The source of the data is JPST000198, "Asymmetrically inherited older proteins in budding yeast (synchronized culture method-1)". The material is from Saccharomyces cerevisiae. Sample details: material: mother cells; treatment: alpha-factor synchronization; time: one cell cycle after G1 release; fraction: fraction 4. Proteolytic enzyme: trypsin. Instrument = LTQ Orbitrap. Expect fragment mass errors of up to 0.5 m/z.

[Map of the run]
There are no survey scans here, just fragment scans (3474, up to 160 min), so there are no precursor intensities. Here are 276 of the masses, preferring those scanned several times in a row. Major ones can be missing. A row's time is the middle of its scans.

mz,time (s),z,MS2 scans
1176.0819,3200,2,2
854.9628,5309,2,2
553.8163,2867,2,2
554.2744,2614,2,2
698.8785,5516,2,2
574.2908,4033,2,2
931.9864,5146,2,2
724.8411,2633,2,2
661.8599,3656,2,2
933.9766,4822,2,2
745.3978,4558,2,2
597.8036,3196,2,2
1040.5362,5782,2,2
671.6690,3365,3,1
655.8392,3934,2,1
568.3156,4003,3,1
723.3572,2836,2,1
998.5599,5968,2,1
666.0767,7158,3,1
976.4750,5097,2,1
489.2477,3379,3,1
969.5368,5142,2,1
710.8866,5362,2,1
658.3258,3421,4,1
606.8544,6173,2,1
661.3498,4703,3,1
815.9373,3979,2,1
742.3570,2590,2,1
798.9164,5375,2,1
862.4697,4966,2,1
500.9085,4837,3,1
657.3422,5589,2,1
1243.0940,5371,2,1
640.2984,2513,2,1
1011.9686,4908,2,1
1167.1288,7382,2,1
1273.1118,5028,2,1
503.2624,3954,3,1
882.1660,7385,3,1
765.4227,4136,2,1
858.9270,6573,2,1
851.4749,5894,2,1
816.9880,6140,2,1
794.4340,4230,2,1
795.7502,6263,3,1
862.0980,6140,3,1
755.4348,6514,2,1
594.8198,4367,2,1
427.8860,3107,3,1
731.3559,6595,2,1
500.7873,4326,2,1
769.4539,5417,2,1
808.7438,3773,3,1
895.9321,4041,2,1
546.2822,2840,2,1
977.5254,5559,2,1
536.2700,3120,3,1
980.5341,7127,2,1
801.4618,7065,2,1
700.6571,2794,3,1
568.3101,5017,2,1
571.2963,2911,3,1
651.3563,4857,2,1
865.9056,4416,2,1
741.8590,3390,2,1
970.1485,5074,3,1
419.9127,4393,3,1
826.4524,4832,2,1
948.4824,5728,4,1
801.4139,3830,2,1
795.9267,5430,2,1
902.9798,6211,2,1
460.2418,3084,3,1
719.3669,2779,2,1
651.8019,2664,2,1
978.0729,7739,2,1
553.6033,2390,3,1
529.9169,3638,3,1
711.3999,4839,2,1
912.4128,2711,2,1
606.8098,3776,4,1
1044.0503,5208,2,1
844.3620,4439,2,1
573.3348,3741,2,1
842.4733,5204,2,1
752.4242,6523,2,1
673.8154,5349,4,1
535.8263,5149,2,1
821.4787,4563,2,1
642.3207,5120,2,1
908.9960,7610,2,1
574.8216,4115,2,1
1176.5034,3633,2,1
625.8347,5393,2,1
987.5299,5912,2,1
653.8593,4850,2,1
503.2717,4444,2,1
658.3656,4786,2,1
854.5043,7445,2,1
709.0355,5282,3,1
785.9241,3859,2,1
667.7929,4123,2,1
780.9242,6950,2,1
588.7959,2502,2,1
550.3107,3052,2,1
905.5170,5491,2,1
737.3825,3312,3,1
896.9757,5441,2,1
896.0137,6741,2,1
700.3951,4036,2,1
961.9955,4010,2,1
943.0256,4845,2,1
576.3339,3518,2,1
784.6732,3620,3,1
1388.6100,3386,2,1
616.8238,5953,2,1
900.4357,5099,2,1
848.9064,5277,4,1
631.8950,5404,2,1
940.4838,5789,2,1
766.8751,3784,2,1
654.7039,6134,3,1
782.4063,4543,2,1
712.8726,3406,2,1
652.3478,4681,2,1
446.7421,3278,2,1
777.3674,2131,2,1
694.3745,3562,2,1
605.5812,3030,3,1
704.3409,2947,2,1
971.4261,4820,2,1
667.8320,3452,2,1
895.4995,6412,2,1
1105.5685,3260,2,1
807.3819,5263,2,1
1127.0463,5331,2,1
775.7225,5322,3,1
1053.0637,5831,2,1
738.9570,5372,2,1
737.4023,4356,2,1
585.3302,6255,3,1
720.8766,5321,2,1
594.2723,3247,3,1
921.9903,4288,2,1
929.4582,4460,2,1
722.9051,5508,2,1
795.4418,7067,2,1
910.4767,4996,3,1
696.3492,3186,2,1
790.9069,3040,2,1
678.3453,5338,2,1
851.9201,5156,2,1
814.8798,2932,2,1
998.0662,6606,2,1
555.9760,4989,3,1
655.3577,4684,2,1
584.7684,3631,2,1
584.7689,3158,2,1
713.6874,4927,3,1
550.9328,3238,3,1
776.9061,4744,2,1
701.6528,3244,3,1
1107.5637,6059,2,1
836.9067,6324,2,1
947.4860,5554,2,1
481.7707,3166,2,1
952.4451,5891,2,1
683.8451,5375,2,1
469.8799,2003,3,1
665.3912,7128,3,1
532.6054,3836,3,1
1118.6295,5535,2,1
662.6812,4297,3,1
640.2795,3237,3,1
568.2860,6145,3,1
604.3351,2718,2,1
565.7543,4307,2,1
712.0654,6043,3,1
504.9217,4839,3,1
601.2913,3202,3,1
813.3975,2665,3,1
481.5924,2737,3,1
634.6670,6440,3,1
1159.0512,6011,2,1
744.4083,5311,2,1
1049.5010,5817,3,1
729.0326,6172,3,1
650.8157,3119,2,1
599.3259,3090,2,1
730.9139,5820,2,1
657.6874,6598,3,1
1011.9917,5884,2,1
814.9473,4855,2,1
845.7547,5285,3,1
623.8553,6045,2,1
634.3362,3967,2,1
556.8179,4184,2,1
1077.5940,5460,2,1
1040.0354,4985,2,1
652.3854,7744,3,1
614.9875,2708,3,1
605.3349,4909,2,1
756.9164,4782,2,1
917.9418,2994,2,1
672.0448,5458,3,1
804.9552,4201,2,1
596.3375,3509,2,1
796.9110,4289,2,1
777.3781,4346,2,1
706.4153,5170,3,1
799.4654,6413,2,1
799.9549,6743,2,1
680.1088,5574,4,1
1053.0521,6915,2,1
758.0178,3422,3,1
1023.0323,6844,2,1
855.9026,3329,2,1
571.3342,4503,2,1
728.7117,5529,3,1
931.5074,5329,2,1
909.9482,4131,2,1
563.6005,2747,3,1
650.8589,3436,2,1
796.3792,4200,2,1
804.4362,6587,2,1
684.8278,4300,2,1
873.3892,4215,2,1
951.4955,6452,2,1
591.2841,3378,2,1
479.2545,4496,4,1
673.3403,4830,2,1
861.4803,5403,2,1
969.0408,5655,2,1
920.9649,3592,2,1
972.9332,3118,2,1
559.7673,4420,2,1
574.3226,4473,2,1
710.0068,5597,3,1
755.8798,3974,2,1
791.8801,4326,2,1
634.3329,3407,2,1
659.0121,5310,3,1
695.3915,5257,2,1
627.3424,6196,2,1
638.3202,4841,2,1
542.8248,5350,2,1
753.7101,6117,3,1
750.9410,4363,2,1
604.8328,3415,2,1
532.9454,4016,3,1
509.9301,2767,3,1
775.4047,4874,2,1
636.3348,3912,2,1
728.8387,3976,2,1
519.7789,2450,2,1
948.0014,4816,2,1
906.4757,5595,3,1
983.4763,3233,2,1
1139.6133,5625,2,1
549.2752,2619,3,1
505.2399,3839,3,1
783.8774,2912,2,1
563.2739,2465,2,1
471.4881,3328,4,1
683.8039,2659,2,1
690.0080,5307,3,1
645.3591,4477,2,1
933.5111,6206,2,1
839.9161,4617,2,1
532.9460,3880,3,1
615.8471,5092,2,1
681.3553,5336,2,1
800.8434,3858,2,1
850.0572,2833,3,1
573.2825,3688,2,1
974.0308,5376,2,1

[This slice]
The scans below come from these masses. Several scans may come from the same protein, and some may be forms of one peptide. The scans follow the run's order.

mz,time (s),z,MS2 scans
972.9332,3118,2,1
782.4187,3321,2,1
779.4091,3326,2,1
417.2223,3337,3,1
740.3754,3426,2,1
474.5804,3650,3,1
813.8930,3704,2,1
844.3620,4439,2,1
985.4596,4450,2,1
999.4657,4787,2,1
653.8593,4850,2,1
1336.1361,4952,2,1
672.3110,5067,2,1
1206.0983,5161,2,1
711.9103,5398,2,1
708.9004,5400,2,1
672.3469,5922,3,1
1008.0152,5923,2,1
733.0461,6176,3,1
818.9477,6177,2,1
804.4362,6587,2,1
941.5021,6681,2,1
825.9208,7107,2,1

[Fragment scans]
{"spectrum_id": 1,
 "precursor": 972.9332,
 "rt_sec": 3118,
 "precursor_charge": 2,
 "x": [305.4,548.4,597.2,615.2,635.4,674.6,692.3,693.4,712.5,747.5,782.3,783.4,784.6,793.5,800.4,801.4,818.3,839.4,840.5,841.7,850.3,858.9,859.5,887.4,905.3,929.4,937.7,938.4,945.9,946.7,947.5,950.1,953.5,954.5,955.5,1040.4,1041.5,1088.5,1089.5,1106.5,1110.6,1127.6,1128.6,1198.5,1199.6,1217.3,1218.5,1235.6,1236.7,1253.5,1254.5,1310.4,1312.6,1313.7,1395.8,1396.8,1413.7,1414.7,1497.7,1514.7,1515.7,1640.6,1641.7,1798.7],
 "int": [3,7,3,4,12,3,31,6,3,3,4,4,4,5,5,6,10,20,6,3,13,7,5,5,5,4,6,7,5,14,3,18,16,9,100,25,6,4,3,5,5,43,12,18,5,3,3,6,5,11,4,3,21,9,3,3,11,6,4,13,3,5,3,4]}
Ions assigned: y11 1127.6, y7 692.3, y10 1040.4, y13 1312.6, y8 839.4, y12 1198.5, y9 953.5, y15 1514.7, y11+i 1128.6, y6 635.4, y14 1413.7, b12 1253.5, b8 818.3, y13+i 1313.7, y9+i 954.5, y17(2+) 858.9, y5 548.4, b8-NH3 801.4, b12-H2O 1235.6, y14+i 1414.7, y8+i 840.5, y7+i 693.4, y10+i 1041.5, y12+i 1199.6, b8-H2O 800.4, b11 1106.5, b9-H2O 887.4, b9 905.3, y11-NH3 1110.6, b16 1640.6, y16(2+) 793.5, b18 1798.7, b12+i 1254.5, b6-H2O 615.2, b11-H2O 1088.5, y15-NH3 1497.7, y15+i 1515.7, y3 305.4, b16+i 1641.7, y14-NH3 1396.8, y14-H2O 1395.8, b7 747.5, b13 1310.4
Proposed sequence: VEMATTNASSNFGSNESAK (0.99)
Protein: Probable GTPase-activating protein GYL1 (GYL1, Q04322)

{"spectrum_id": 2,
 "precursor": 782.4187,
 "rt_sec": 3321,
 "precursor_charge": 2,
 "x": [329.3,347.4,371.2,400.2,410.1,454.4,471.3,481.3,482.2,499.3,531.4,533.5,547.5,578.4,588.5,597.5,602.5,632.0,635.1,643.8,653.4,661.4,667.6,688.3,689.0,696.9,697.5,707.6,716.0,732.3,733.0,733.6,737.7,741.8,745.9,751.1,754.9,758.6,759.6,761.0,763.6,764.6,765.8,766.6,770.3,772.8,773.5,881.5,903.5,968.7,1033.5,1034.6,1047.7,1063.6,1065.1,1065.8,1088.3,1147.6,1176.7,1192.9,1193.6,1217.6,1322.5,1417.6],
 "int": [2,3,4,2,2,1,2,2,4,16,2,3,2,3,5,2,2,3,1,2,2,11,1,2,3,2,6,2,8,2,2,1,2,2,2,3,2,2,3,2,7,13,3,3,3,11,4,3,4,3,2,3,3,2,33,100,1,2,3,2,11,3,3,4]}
Ions assigned: y10 1065.8, b5 499.3, y11 1193.6, y7-NH3 763.6, y13(2+) 697.5, b4 371.2, y9 968.7, y8 881.5, y10-H2O 1047.7, y11-NH3 1176.7, y10(2+) 533.5, b6-H2O 578.4, b5-H2O 481.3, y11(2+) 597.5
Proposed sequence: VAAEQPSTLNAESIK[Label:13C(6)] (0.99)
Protein: Cell wall assembly regulator SMI1 (SMI1, P32566)

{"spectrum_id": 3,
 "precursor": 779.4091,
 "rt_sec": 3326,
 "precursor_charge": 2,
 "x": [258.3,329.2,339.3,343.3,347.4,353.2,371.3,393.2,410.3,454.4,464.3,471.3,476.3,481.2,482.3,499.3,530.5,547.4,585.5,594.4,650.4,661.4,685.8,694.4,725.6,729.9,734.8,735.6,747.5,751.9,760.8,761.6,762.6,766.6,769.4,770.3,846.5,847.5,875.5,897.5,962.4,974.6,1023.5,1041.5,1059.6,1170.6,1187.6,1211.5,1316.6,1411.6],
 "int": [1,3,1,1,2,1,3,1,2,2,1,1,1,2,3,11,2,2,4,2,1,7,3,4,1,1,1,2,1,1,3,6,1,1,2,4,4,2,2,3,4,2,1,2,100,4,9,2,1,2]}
Compared with scan 2, the neutral mass is about 6.02 Da lighter. Recurring here: that scan's b4 and b5. Shifted by that mass, divided by the ion's charge: that scan's y8 to 875.5, y9 to 962.4, y10 to 1059.6, y11 to 1187.6, y11(2+) to 594.4.
Ions assigned: y10 1059.6, b5 499.3, y11 1187.6, y6 661.4, y13(2+) 694.4, y11-NH3 1170.6, y9 962.4, y11-H2O(2+) 585.5, b9 897.5, b5-NH3 482.3, b4 371.3, y3-H2O 329.2, y11(2+) 594.4, y10-H2O 1041.5, y8 875.5, y5 547.4, b5-H2O 481.2, y4 476.3
Proposed sequence: VAAEQPSTLNAESIK (0.99)
Protein: Cell wall assembly regulator SMI1 (SMI1, P32566)

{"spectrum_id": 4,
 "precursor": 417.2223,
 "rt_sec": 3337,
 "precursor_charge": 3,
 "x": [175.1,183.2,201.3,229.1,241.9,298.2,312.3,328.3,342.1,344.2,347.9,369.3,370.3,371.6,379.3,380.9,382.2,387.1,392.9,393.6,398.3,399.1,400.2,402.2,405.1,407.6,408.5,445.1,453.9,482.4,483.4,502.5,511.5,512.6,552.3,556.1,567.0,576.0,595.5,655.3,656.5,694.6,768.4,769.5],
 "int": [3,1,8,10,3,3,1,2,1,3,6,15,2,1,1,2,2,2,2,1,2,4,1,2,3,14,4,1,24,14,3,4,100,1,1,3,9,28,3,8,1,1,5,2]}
Ions assigned: y9(2+) 511.5, y10(2+) 576.0, y8(2+) 453.9, y3 369.3, y4 482.4, b2 229.1, y10-H2O(2+) 567.0, b6 655.3, a2 201.3, y6(2+) 347.9, b7 768.4, y9-H2O(2+) 502.5, y5 595.5, y1 175.1, y4(2+) 241.9, y5(2+) 298.2, b5 556.1, y4+i 483.4, b3 344.2, y3+i 370.3, b7+i 769.5, b6+i 656.5
Proposed sequence: VEDPDVIIGHR (0.99)
Protein: DNA polymerase alpha catalytic subunit A (POL1, P13382)

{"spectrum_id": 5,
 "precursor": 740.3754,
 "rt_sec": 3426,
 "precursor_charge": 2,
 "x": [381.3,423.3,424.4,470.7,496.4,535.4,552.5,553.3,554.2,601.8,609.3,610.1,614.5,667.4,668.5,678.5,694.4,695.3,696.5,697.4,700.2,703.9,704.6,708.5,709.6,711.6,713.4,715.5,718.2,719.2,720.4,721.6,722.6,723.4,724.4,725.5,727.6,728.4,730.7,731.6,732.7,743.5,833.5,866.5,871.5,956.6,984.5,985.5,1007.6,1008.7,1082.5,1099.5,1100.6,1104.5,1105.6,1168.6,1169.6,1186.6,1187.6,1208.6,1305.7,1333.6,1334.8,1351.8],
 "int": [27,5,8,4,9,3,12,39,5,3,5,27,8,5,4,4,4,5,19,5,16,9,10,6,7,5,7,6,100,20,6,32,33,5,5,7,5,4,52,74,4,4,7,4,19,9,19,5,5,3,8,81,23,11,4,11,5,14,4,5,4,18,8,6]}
Ions assigned: b9 1099.5, prec-H2O(2+) 731.6, y3 381.3, b9+i 1100.6, b8 984.5, b7 871.5, b11 1333.6, b10 1186.6, b10-H2O 1168.6, a8 956.6, y4 496.4, b9-NH3 1082.5, b11+i 1334.8, b5 614.5, b6-H2O 725.5, y6-NH3 720.4, a6 715.5, y10 1208.6, y5 609.3, b8+i 985.5, y7 866.5, b6 743.5, b10+i 1187.6
Proposed sequence: RDITQEQIDSFK (0.99)
Protein: Mevalonate kinase (ERG12, P07277)

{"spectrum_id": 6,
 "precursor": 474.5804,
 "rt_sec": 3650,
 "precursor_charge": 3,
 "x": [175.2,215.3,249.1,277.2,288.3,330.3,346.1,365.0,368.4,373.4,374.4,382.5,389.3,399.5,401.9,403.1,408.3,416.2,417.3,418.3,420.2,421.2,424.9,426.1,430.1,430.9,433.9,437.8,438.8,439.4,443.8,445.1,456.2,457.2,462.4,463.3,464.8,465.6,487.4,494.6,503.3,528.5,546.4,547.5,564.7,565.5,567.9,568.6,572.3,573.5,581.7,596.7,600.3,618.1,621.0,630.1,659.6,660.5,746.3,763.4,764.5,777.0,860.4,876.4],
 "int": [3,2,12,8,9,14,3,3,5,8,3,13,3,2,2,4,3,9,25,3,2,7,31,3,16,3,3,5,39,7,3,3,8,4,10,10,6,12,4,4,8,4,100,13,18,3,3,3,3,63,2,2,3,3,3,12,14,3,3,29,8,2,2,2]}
Ions assigned: y4 546.4, y9(2+) 573.5, b7(2+) 438.8, b6 763.4, y3 417.3, b7-H2O(2+) 430.1, y5 659.6, y5(2+) 330.3, b6(2+) 382.5, y4+i 547.5, y10(2+) 630.1, y2 288.3, b6+i 764.5, b2 277.2, y3+i 418.3, y1 175.2, b9(2+) 567.9, y5+i 660.5
Proposed sequence: YLKDNELEELR (0.99)
Protein: Medium-chain fatty acid ethyl ester synthase/esterase 2 (EHT1, P38295)

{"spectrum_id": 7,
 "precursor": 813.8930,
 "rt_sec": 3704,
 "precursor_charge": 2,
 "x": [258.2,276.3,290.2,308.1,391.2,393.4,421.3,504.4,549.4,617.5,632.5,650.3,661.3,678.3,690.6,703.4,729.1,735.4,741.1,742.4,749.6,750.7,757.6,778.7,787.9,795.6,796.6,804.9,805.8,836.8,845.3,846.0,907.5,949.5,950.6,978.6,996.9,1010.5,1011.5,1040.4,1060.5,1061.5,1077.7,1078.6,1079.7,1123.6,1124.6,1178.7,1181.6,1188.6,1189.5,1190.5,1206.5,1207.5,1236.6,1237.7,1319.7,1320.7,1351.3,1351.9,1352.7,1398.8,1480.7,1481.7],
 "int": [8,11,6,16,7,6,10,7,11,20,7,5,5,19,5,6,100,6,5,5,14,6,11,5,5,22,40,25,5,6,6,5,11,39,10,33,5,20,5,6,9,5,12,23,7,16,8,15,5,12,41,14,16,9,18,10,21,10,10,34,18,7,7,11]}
Ions assigned: y12(2+) 729.1, y10-NH3 1189.5, y8 949.5, b12 1351.9, prec-H2O(2+) 804.9, y9 1078.6, y11 1319.7, y5 617.5, b9 1010.5, b6 678.3, b12+i 1352.7, b11 1236.6, y10 1206.5, b3 308.1, b10 1123.6, y10-NH3+i 1190.5, y10-H2O 1188.6, b5 549.4, y2 276.3, y13(2+) 757.6, y11+i 1320.7, b4 421.3, y8+i 950.6, b11+i 1237.7, y9-H2O 1060.5, y10+i 1207.5, b10+i 1124.6, y2-H2O 258.2, y9+i 1079.7, b13 1480.7, y3 391.2, y4 504.4, a4 393.4, b7 735.4, b3-H2O 290.2, a6 650.3, b9+i 1011.5, b6-NH3 661.3
Proposed sequence: LGHIQEGC[Carbamidomethyl]DILDEK (0.99)
Protein: IML2-like protein YKR018C (YKR018C, P36114) (or a close relative)

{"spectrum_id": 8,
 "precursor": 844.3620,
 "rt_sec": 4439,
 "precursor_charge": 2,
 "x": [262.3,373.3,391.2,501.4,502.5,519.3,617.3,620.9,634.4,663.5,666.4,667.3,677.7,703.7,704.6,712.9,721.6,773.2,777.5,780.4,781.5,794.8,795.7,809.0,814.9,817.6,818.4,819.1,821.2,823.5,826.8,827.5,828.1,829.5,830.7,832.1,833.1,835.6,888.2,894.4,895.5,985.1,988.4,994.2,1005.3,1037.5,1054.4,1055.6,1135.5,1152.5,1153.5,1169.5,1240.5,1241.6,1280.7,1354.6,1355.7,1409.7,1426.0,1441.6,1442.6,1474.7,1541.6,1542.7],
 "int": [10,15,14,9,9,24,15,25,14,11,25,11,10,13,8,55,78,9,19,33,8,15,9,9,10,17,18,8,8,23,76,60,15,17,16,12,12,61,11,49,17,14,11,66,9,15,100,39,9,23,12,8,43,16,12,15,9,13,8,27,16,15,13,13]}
Ions assigned: y8 1054.4, y11(2+) 721.6, prec-H2O(2+) 835.6, y7 894.4, y9 1240.5, y8+i 1055.6, y6 780.4, y11 1441.6, y9(2+) 620.9, y5 666.4, y4 519.3, b9-NH3 1152.5, y7+i 895.5, y9+i 1241.6, y11+i 1442.6, y12(2+) 794.8, b5-NH3 617.3, y10 1354.6, y3-H2O 373.3, b5 634.4, y3 391.2, b12+i 1542.7, b12 1541.6, b11-NH3 1409.7, b9-NH3+i 1153.5, y5+i 667.3, y2 262.3, y10(2+) 677.7, y10+i 1355.7, y6+i 781.5, b9 1169.5
Proposed sequence: VFSNWC[Carbamidomethyl]NNFQEDK (0.99)
Protein: AP-3 complex subunit delta (APL5, Q08951)

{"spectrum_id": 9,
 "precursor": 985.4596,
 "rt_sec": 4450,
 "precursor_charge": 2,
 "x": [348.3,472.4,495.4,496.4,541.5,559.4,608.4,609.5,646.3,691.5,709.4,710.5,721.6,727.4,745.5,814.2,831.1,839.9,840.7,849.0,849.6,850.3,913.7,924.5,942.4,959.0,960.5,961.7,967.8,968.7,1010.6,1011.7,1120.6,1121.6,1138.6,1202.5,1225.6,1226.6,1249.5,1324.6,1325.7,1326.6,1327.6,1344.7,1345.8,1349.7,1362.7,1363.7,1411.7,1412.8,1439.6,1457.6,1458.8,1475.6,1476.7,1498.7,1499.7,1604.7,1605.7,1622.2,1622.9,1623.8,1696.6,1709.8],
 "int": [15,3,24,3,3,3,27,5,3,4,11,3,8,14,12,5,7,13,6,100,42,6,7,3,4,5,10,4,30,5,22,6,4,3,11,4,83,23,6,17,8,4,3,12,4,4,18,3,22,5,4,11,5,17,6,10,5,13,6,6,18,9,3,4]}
Ions assigned: y15(2+) 849.0, y10 1225.6, y5 608.4, y4 495.4, y10+i 1226.6, y8 1010.6, y12 1411.7, b13 1362.7, b15 1622.9, y11 1324.6, b14 1475.6, y3 348.3, b8-H2O 727.4, y15-H2O(2+) 839.9, b15-H2O 1604.7, b13-H2O 1344.7, b8 745.5, b14-H2O 1457.6, y9 1138.6, b10 960.5, y13 1498.7, b15+i 1623.8, y6 721.6, y11+i 1325.7, y16(2+) 913.7, b14+i 1476.7, b12 1249.5, y8+i 1011.7, y13+i 1499.7, y5+i 609.5, y12+i 1412.8, b16 1709.8, b10-H2O 942.4, b10+i 961.7, b11 1120.6, b7 646.3, b13+i 1363.7, b5 472.4, y4+i 496.4, b6 559.4
Proposed sequence: GSEPTSSVSQC[Carbamidomethyl]EILFSNK (0.99)
Protein: Aminodeoxychorismate lyase (ABZ2, Q03266)

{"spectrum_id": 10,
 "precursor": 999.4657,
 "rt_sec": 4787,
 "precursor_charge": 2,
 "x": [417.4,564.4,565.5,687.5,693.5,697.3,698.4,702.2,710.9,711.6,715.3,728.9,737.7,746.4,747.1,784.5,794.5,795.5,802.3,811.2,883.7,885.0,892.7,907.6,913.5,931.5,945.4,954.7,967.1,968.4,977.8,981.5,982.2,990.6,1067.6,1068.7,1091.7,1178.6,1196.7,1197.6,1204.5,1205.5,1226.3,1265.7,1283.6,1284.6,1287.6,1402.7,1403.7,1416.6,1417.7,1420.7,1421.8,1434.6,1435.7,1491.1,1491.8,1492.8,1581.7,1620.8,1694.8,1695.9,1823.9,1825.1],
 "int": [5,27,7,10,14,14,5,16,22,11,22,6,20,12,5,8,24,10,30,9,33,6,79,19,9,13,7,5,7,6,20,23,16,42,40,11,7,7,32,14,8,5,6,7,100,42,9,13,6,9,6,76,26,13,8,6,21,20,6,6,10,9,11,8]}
Ions assigned: y10 1283.6, y14(2+) 892.7, y11 1420.7, prec-H2O(2+) 990.6, y10+i 1284.6, y8 1067.6, y14-H2O(2+) 883.7, y9 1196.7, b7 802.3, y4 564.4, y11+i 1421.8, y6 794.5, y11(2+) 710.9, b6 715.3, y12 1491.8, y12+i 1492.8, y7 907.6, b6-H2O 697.3, y5 693.5, y9+i 1197.6, y11-H2O 1402.7, b12 1434.6, b8 931.5, y12(2+) 746.4, b15 1823.9, y8+i 1068.7, a6 687.5, b14 1694.8, y6+i 795.5, b8-H2O 913.5, y13(2+) 811.2, b12-H2O 1416.6, b11-H2O 1287.6, b14+i 1695.9, b10 1204.5, b12+i 1435.7, b15+i 1825.1, b7-H2O 784.5, y4+i 565.5, y10-H2O 1265.7, y9-H2O 1178.6, b9 1091.7, b13 1581.7, y13 1620.8, b12-H2O+i 1417.7, b10+i 1205.5, b6-H2O+i 698.4, y3 417.4
Proposed sequence: TIYEAHSEC[Carbamidomethyl]LTEFIER (0.99)
Protein: Protein transport protein SEC31 (SEC31, P38968)

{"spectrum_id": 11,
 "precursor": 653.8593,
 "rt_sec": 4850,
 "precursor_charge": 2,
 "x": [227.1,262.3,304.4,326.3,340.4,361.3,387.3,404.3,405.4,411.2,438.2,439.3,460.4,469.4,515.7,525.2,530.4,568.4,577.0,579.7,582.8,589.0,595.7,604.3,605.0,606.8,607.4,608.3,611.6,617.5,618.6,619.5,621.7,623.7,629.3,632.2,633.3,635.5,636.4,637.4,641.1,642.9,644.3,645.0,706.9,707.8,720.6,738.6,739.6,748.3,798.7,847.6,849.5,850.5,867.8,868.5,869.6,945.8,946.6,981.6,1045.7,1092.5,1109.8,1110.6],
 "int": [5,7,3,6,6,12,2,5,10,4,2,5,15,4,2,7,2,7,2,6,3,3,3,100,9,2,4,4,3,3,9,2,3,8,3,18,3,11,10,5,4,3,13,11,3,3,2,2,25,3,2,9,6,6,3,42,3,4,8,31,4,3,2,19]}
Ions assigned: y10(2+) 604.3, y7 868.5, y8 981.6, y6 739.6, y9 1110.6, y6-H2O(2+) 361.3, prec-H2O(2+) 645.0, b5 568.4, b3 326.3, b4 439.3, y7+i 869.6
Proposed sequence: VPEIEC[Carbamidomethyl]LVVSR[Label:13C(6)] (0.99)
Protein: Phosphopantetheine adenylyltransferase (CAB4, P53332)

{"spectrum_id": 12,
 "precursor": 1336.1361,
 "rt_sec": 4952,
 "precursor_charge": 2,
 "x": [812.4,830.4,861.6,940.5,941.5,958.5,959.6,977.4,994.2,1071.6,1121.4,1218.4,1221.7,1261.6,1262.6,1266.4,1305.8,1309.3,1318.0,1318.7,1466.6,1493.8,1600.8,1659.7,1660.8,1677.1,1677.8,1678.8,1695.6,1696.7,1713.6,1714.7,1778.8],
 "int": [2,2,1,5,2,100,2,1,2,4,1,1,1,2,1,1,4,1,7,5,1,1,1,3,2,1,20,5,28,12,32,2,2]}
Ions assigned: y9 958.5, b16 1713.6, b16-H2O 1695.6, y16 1677.8, y16+i 1678.8, y9-H2O 940.5, y10 1071.6, y12 1305.8, y16-H2O 1659.7, y16-H2O(2+) 830.4, y9+i 959.6, b16+i 1714.7, b15 1600.8
Proposed sequence: TQSISFDNTPSSTSFIPPTNSVSEK (0.90)
Protein: Pumilio homology domain family member 4 (PUF4, P25339)

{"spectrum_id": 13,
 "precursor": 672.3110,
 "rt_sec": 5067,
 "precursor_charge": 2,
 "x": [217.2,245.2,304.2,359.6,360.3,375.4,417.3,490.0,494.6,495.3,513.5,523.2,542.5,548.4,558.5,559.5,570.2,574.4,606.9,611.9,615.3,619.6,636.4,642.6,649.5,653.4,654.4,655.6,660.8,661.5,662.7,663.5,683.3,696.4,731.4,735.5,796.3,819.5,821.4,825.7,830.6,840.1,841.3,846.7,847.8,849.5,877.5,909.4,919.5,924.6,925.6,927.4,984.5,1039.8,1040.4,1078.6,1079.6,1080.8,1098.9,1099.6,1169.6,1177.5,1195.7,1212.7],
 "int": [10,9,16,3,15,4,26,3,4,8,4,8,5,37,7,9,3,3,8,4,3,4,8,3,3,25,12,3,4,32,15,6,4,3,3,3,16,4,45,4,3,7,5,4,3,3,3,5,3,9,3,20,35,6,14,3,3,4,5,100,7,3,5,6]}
Ions assigned: y8 1099.6, y6 821.4, y4 548.4, y7 984.5, y5 661.5, y3 417.3, b7 927.4, b6 796.3, y2 304.2, y5+i 662.7, b3 360.3, b8 1040.4, a2 217.2, b2 245.2, b4 523.2, a4 495.3, y9(2+) 606.9, b9 1169.6, y9 1212.7, b7-H2O 909.4, b5 683.3
Proposed sequence: MLDYC[Carbamidomethyl]LMIER (0.99)
Protein: Homoserine kinase (THR1, P17423)

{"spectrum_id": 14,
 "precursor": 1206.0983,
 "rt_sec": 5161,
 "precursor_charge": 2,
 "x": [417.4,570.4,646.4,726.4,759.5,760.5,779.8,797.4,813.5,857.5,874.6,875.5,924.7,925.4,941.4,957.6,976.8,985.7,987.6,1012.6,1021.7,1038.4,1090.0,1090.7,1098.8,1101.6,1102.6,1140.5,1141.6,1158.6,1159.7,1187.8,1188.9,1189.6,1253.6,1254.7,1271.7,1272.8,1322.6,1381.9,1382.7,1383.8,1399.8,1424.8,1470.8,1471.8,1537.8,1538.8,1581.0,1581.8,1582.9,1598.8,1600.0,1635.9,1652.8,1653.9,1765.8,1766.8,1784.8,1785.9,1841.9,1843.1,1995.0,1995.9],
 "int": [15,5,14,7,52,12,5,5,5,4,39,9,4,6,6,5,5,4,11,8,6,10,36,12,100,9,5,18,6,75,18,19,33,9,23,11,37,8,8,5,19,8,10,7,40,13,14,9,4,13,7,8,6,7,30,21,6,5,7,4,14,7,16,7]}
Ions assigned: y19(2+) 1098.8, y10 1158.6, y6 759.5, y13 1470.8, y7 874.6, y11 1271.7, b15 1652.8, b11 1253.6, b15+i 1653.9, y12-NH3 1382.7, y10+i 1159.7, b10 1140.5, b18 1995.0, y3 417.4, b14 1537.8, y5 646.4, y16 1841.9, y13+i 1471.8, y14-NH3 1581.8, y6+i 760.5, y8 987.6, y12 1399.8, y7+i 875.5, y9 1101.6, b14+i 1538.8, y11+i 1272.8, y14 1598.8, b9 1012.6, y12-NH3+i 1383.8, b18+i 1995.9, b15-NH3 1635.9, y16+i 1843.1, y14-NH3+i 1582.9, y15 1784.8, b13 1424.8, b16 1765.8, b8 941.4, b7 813.5, y9+i 1102.6, b5 570.4, y17(2+) 985.7, y15+i 1785.9, y7-NH3 857.5
Proposed sequence: SKPEQGWQAQIGNIDINDLER (0.99)
Protein: Protein SST2 (SST2, P11972)

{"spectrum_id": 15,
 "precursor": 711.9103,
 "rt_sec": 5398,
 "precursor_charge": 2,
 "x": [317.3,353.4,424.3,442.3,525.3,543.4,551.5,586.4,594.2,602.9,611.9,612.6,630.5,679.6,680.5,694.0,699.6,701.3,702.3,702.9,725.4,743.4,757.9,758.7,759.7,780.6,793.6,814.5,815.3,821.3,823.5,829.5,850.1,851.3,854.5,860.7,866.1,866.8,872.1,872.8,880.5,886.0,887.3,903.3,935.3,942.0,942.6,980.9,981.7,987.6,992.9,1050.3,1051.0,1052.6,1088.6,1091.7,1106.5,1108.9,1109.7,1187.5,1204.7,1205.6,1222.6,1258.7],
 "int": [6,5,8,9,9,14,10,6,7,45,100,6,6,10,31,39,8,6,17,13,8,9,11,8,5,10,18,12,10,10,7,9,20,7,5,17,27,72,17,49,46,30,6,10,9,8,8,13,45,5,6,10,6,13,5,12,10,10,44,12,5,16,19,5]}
Ions assigned: y12(2+) 611.9, y8 880.5, y12-H2O(2+) 602.9, y9 981.7, y11 1109.7, y6 680.5, y12 1222.6, y7 793.6, b6 543.4, y10 1052.6, prec-H2O(2+) 702.9, y11-H2O 1091.7, y5 551.5, b8 743.4, b5 442.3, b6-H2O 525.3, b8-H2O 725.4, b5-H2O 424.3, b7 630.5, b4-H2O 353.4, y12-H2O 1204.7, b10 987.6, b9-H2O 854.5
Proposed sequence: SIIGATSIEDLVAK[Label:13C(6)] (0.99)
Protein: 6-phosphogluconate dehydrogenase, decarboxylating 2 (GND2, P53319)

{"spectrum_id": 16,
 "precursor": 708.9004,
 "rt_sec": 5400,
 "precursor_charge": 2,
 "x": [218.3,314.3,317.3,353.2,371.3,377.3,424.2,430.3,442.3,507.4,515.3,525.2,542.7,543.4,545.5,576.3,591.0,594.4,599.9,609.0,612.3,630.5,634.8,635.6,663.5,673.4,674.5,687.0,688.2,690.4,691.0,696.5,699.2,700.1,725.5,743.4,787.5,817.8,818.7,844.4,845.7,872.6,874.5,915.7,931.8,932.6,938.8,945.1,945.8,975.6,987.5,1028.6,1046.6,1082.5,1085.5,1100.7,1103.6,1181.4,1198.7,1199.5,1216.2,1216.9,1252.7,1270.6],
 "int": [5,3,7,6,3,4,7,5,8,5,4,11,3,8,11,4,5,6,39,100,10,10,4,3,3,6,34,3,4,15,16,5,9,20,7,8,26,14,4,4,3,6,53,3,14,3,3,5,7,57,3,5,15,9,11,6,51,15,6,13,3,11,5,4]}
Relative to scan 15, the neutral mass is about 6.02 Da lighter. Shared peaks include that scan's b5, b6, b7, b8 and b10. Moved by the same mass: that scan's y5 to 545.5, y6 to 674.5, y7 to 787.5, y8 to 874.5, y9 to 975.6.
Ions assigned: y12(2+) 609.0, y9 975.6, y8 874.5, y11 1103.6, y12-H2O(2+) 599.9, y6 674.5, y7 787.5, prec-H2O(2+) 700.1, y10 1046.6, b12 1199.5, y5 545.5, y12 1216.9, y11-H2O 1085.5, b6-H2O 525.2, b7 630.5, b7-H2O 612.3, b11-H2O 1082.5, b6 543.4, b5 442.3, b8 743.4, b8-H2O 725.5, y3 317.3, b5-H2O 424.2, b9 872.6, b11 1100.7, b4-H2O 353.2, y12-H2O 1198.7, b13-H2O 1252.7, y10-H2O 1028.6, y4 430.3, y2 218.3, b13 1270.6, b3 314.3, b10 987.5, b4 371.3
Proposed sequence: SIIGATSIEDLVAK (0.99)
Protein: 6-phosphogluconate dehydrogenase, decarboxylating 2 (GND2, P53319)

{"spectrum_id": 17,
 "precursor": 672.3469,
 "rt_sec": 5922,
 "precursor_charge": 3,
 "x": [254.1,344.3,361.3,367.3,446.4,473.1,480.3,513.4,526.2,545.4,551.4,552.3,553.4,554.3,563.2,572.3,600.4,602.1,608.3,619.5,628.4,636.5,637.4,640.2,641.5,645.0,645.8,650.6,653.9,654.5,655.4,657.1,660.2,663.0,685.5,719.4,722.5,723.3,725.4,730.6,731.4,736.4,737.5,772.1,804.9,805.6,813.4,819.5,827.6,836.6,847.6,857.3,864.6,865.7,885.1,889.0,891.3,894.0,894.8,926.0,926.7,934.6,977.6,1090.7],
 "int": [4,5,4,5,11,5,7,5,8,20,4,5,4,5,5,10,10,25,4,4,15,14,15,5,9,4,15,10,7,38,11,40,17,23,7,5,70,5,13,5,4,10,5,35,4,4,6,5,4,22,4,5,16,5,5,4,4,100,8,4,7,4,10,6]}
Ions assigned: y15(2+) 894.0, y12(2+) 722.5, y13(2+) 772.1, y10(2+) 602.1, y14(2+) 836.6, y9(2+) 545.4, b11(2+) 645.8, y6 725.4, b5 572.3, b6 685.5, b7 813.4, b3 344.3, b12(2+) 719.4, b4 473.1, b5-H2O 554.3
Proposed sequence: DLDEVLQIHQVFMNVSK (0.99)
Protein: Ribosome maturation protein SDO1 (SDO1, Q07953)

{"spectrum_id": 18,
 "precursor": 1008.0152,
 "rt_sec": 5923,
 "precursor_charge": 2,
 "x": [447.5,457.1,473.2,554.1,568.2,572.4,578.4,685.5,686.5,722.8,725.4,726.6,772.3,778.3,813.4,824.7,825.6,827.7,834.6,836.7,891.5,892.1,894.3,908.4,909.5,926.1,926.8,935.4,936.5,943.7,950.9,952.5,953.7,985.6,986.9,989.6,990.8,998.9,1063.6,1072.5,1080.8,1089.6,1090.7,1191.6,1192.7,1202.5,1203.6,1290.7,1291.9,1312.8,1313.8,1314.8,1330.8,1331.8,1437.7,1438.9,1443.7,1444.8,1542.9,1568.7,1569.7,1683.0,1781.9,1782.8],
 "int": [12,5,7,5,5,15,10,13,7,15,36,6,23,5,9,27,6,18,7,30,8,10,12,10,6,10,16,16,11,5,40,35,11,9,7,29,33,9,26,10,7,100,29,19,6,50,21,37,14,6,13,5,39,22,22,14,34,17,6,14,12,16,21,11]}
Same neutral mass as scan 17, at another charge and at about the same time. The peaks in common include that scan's b4, b5, b6, b7, y6, y13(2+), y14(2+) and y15(2+).
Ions assigned: y9 1089.6, y10 1202.5, y16(2+) 950.9, y11 1330.8, b11 1290.7, y6 725.4, y8 952.5, y12 1443.7, y14(2+) 836.7, y9+i 1090.7, b9 1063.6, y13(2+) 772.3, b12 1437.7, y11+i 1331.8, b15 1781.9, y10+i 1203.6, b10 1191.6, y14-H2O(2+) 827.7, y12+i 1444.8, b14 1683.0, b5 572.4, b13 1568.7, b12+i 1438.9, b11+i 1291.9, y11-NH3 1313.8, b6 685.5, y15(2+) 894.3, b13+i 1569.7, y4 447.5, y8+i 953.7, b15+i 1782.8, y9-NH3 1072.5, b8-H2O 908.4, y5 578.4, b7 813.4, prec-H2O(2+) 998.9, b15(2+) 891.5, b4 473.2, b6+i 686.5, y13 1542.9, y6+i 726.6, b10+i 1192.7, y11-H2O 1312.8, y11-NH3+i 1314.8
Proposed sequence: DLDEVLQIHQVFMNVSK (0.99)
Protein: Ribosome maturation protein SDO1 (SDO1, Q07953)

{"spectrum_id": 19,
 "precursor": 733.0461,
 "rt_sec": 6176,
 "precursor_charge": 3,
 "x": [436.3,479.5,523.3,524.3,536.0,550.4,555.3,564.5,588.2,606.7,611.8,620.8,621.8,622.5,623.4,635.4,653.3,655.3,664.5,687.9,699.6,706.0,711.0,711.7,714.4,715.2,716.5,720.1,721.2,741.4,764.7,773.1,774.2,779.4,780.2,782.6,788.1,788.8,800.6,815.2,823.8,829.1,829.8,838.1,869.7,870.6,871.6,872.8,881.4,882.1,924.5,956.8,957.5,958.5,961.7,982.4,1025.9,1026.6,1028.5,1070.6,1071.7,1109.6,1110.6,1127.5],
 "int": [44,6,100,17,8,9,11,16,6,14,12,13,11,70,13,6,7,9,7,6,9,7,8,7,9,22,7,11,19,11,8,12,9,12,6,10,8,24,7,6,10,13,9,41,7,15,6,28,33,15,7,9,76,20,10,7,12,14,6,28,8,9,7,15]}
Ions assigned: b4-NH3 523.3, y8 957.5, y9 1070.6, b4-NH3+i 524.3, b10(2+) 564.5, b10 1127.5, y7 870.6, b11(2+) 620.8, y14(2+) 773.1, b13-H2O(2+) 720.1, y6 741.4, y15(2+) 829.8, b10-H2O 1109.6, y13(2+) 699.6, y9+i 1071.7, y9(2+) 536.0, b5 653.3, b6 800.6, b16-H2O(2+) 869.7, b10-H2O+i 1110.6, b12(2+) 664.5, y7+i 871.6, y8(2+) 479.5, b9 1028.5, b5-H2O 635.4
Proposed sequence: EK[Label:13C(6)]FELFGGNVISELVSC[Carbamidomethyl]EK[Label:13C(6)] (0.99)
Protein: Hsp90 co-chaperone AHA1 (AHA1, Q12449)

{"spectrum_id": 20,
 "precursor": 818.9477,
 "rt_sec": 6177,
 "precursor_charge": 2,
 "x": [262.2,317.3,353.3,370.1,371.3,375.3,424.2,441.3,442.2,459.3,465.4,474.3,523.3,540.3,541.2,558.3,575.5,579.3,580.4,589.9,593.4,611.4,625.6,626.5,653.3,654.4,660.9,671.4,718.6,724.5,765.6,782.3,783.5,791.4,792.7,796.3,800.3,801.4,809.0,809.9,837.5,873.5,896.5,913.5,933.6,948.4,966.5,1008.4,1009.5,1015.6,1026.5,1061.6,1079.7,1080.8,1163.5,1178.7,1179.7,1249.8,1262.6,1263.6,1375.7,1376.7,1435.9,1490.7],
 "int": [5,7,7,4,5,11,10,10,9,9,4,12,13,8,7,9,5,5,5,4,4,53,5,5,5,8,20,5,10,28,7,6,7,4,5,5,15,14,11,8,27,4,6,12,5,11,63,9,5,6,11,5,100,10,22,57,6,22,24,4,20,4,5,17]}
Ions assigned: y9 1079.7, y8 966.5, y10 1178.7, y5 611.4, y6 724.5, y7 837.5, b12 1262.6, y11 1249.8, b11 1163.5, b13 1375.7, y12(2+) 660.9, b14 1490.7, b8 800.3, b9 913.5, y4 474.3, b10 1026.5, y8-H2O 948.4, y3 375.3, b5-H2O 441.3, y13(2+) 718.6, y9+i 1080.8, b10-H2O 1008.4, b5 459.3, b6 558.3, b7-NH3 654.4, b8-NH3 783.5, b3 317.3, b8-H2O 782.3, y10+i 1179.7, b9-NH3 896.5, y9-H2O 1061.6, b7-H2O 653.3, y13 1435.9, b4-NH3 371.3, y2 262.2, b7 671.4, y11(2+) 625.6, b4-H2O 370.1, y5-H2O 593.4, b12+i 1263.6, b13+i 1376.7, y10(2+) 589.9
Proposed sequence: SNDAAVLEILHVLDK (0.99)
Protein: Transcription elongation factor S-II (DST1, P07273)

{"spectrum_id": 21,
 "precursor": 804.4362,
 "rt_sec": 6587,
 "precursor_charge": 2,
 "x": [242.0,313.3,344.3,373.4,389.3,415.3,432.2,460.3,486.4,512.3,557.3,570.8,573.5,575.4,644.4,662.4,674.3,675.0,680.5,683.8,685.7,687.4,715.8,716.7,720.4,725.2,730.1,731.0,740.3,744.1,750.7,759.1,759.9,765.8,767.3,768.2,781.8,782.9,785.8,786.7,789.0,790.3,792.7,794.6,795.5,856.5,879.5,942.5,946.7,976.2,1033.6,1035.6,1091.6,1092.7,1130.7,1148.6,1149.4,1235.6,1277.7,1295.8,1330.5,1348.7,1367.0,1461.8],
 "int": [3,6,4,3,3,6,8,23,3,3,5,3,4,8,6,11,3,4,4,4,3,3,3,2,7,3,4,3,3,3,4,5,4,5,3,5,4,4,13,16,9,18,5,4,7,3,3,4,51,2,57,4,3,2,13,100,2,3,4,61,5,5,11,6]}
Ions assigned: y10 or b11 1148.6, y11 1295.8, y9 1033.6, y8 946.7, b5 or y4 460.3, b11-H2O or y10-H2O 1130.7, y12 1367.0, b7 662.4, a5 432.2, b6 575.4, prec-H2O(2+) 795.5, y6 720.4, b4 313.3, b7-H2O 644.4, b6-H2O 557.3, y5 573.5, y11-H2O 1277.7, b10 1035.6, b12 1235.6, y3 373.4
Proposed sequence: AGLAFDSPEFLSLLK (0.99)
Protein: D-serine dehydratase (DSD1, P53095)

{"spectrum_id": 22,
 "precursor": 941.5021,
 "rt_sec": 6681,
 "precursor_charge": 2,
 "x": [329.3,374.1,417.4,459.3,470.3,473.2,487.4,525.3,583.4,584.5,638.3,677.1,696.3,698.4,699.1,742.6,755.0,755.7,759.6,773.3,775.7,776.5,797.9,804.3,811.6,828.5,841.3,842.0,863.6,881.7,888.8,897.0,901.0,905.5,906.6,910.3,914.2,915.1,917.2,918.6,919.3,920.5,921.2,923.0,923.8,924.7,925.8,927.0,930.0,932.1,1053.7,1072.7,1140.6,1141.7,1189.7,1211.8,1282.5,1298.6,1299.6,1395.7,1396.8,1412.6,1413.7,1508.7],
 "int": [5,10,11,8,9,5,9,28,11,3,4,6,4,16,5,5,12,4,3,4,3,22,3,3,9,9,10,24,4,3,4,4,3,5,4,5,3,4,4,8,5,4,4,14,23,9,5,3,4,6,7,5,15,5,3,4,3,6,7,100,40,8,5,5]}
Ions assigned: y12 1395.7, y12+i 1396.8, y12(2+) 698.4, y9 1140.6, y13(2+) 755.0, y4 583.4, b3 374.1, y3 470.3, y14(2+) 828.5, b4 487.4, y6 or b8-H2O 811.6, b13 1412.6, a4 459.3, b12 1299.6, y11 1298.6, y13 1508.7, y9+i 1141.7, b7 742.6, b13+i 1413.7, y10 1211.8, y5 696.3
Proposed sequence: LLFLPSASEIDILC[Carbamidomethyl]YK (0.99)
Protein: Probable GTPase-activating protein GYL1 (GYL1, Q04322)

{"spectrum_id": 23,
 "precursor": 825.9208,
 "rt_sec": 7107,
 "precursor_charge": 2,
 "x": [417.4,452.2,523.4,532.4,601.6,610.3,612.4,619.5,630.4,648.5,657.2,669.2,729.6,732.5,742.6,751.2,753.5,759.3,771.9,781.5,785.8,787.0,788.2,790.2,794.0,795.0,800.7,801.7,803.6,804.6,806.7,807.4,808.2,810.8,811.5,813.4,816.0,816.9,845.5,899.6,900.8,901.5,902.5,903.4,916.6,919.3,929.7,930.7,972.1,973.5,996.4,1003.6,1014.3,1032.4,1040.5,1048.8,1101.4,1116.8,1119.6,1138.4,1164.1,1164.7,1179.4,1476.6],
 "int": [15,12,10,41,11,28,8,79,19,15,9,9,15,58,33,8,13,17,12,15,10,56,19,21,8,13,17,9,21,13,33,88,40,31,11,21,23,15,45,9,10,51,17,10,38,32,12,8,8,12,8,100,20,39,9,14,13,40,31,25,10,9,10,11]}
Ions assigned: y9 1003.6, y5 619.5, y6 732.5, b9-H2O 901.5, y7 845.5, y4 532.4, y10 1116.8, b10 1032.4, y8 916.6, b9 919.3, b11 1119.6, b6-H2O 630.4, b9-H2O+i 902.5, y3 417.4, b6 648.5, b14 1476.6, y8-NH3 899.6
Proposed sequence: C[Carbamidomethyl]SSSLISALISDIER (0.99)
Protein: Cullin-3 (CUL3, P53202)

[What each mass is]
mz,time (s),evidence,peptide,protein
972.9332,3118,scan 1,VEMATTNASSNFGSNESAK,GYL1
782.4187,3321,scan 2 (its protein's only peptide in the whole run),VAAEQPSTLNAESIK[Label:13C(6)],SMI1 (rests on one peptide)
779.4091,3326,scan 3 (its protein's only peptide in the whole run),VAAEQPSTLNAESIK,SMI1 (rests on one peptide)
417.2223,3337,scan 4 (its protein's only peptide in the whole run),VEDPDVIIGHR,POL1 (rests on one peptide)
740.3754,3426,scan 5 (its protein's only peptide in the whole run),RDITQEQIDSFK,ERG12 (rests on one peptide)
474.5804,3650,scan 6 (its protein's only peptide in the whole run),YLKDNELEELR,EHT1 (rests on one peptide)
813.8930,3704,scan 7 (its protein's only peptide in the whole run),LGHIQEGC[Carbamidomethyl]DILDEK,YKR018C (or a close relative) (rests on one peptide)
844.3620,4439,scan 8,VFSNWC[Carbamidomethyl]NNFQEDK,APL5
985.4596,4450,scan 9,GSEPTSSVSQC[Carbamidomethyl]EILFSNK,ABZ2
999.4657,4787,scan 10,TIYEAHSEC[Carbamidomethyl]LTEFIER,SEC31
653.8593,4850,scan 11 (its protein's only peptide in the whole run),VPEIEC[Carbamidomethyl]LVVSR[Label:13C(6)],CAB4 (rests on one peptide)
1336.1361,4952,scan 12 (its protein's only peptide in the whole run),TQSISFDNTPSSTSFIPPTNSVSEK,PUF4 (rests on one peptide)
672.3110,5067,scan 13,MLDYC[Carbamidomethyl]LMIER,THR1
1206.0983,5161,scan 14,SKPEQGWQAQIGNIDINDLER,SST2
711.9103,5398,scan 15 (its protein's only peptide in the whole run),SIIGATSIEDLVAK[Label:13C(6)],GND2 (rests on one peptide)
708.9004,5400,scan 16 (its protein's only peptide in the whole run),SIIGATSIEDLVAK,GND2 (rests on one peptide)
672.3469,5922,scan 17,DLDEVLQIHQVFMNVSK,SDO1
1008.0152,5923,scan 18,DLDEVLQIHQVFMNVSK,SDO1
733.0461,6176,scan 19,EK[Label:13C(6)]FELFGGNVISELVSC[Carbamidomethyl]EK[Label:13C(6)],AHA1
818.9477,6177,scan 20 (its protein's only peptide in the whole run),SNDAAVLEILHVLDK,DST1 (rests on one peptide)
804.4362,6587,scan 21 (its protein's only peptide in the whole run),AGLAFDSPEFLSLLK,DSD1 (rests on one peptide)
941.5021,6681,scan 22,LLFLPSASEIDILC[Carbamidomethyl]YK,GYL1
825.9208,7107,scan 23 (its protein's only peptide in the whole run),C[Carbamidomethyl]SSSLISALISDIER,CUL3 (rests on one peptide)

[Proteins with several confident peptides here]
- Scans 1 and 22: 2 peptides of Probable GTPase-activating protein GYL1 (GYL1, Q04322). These scans cover residues 51-69 and 407-422 of its 720 residues.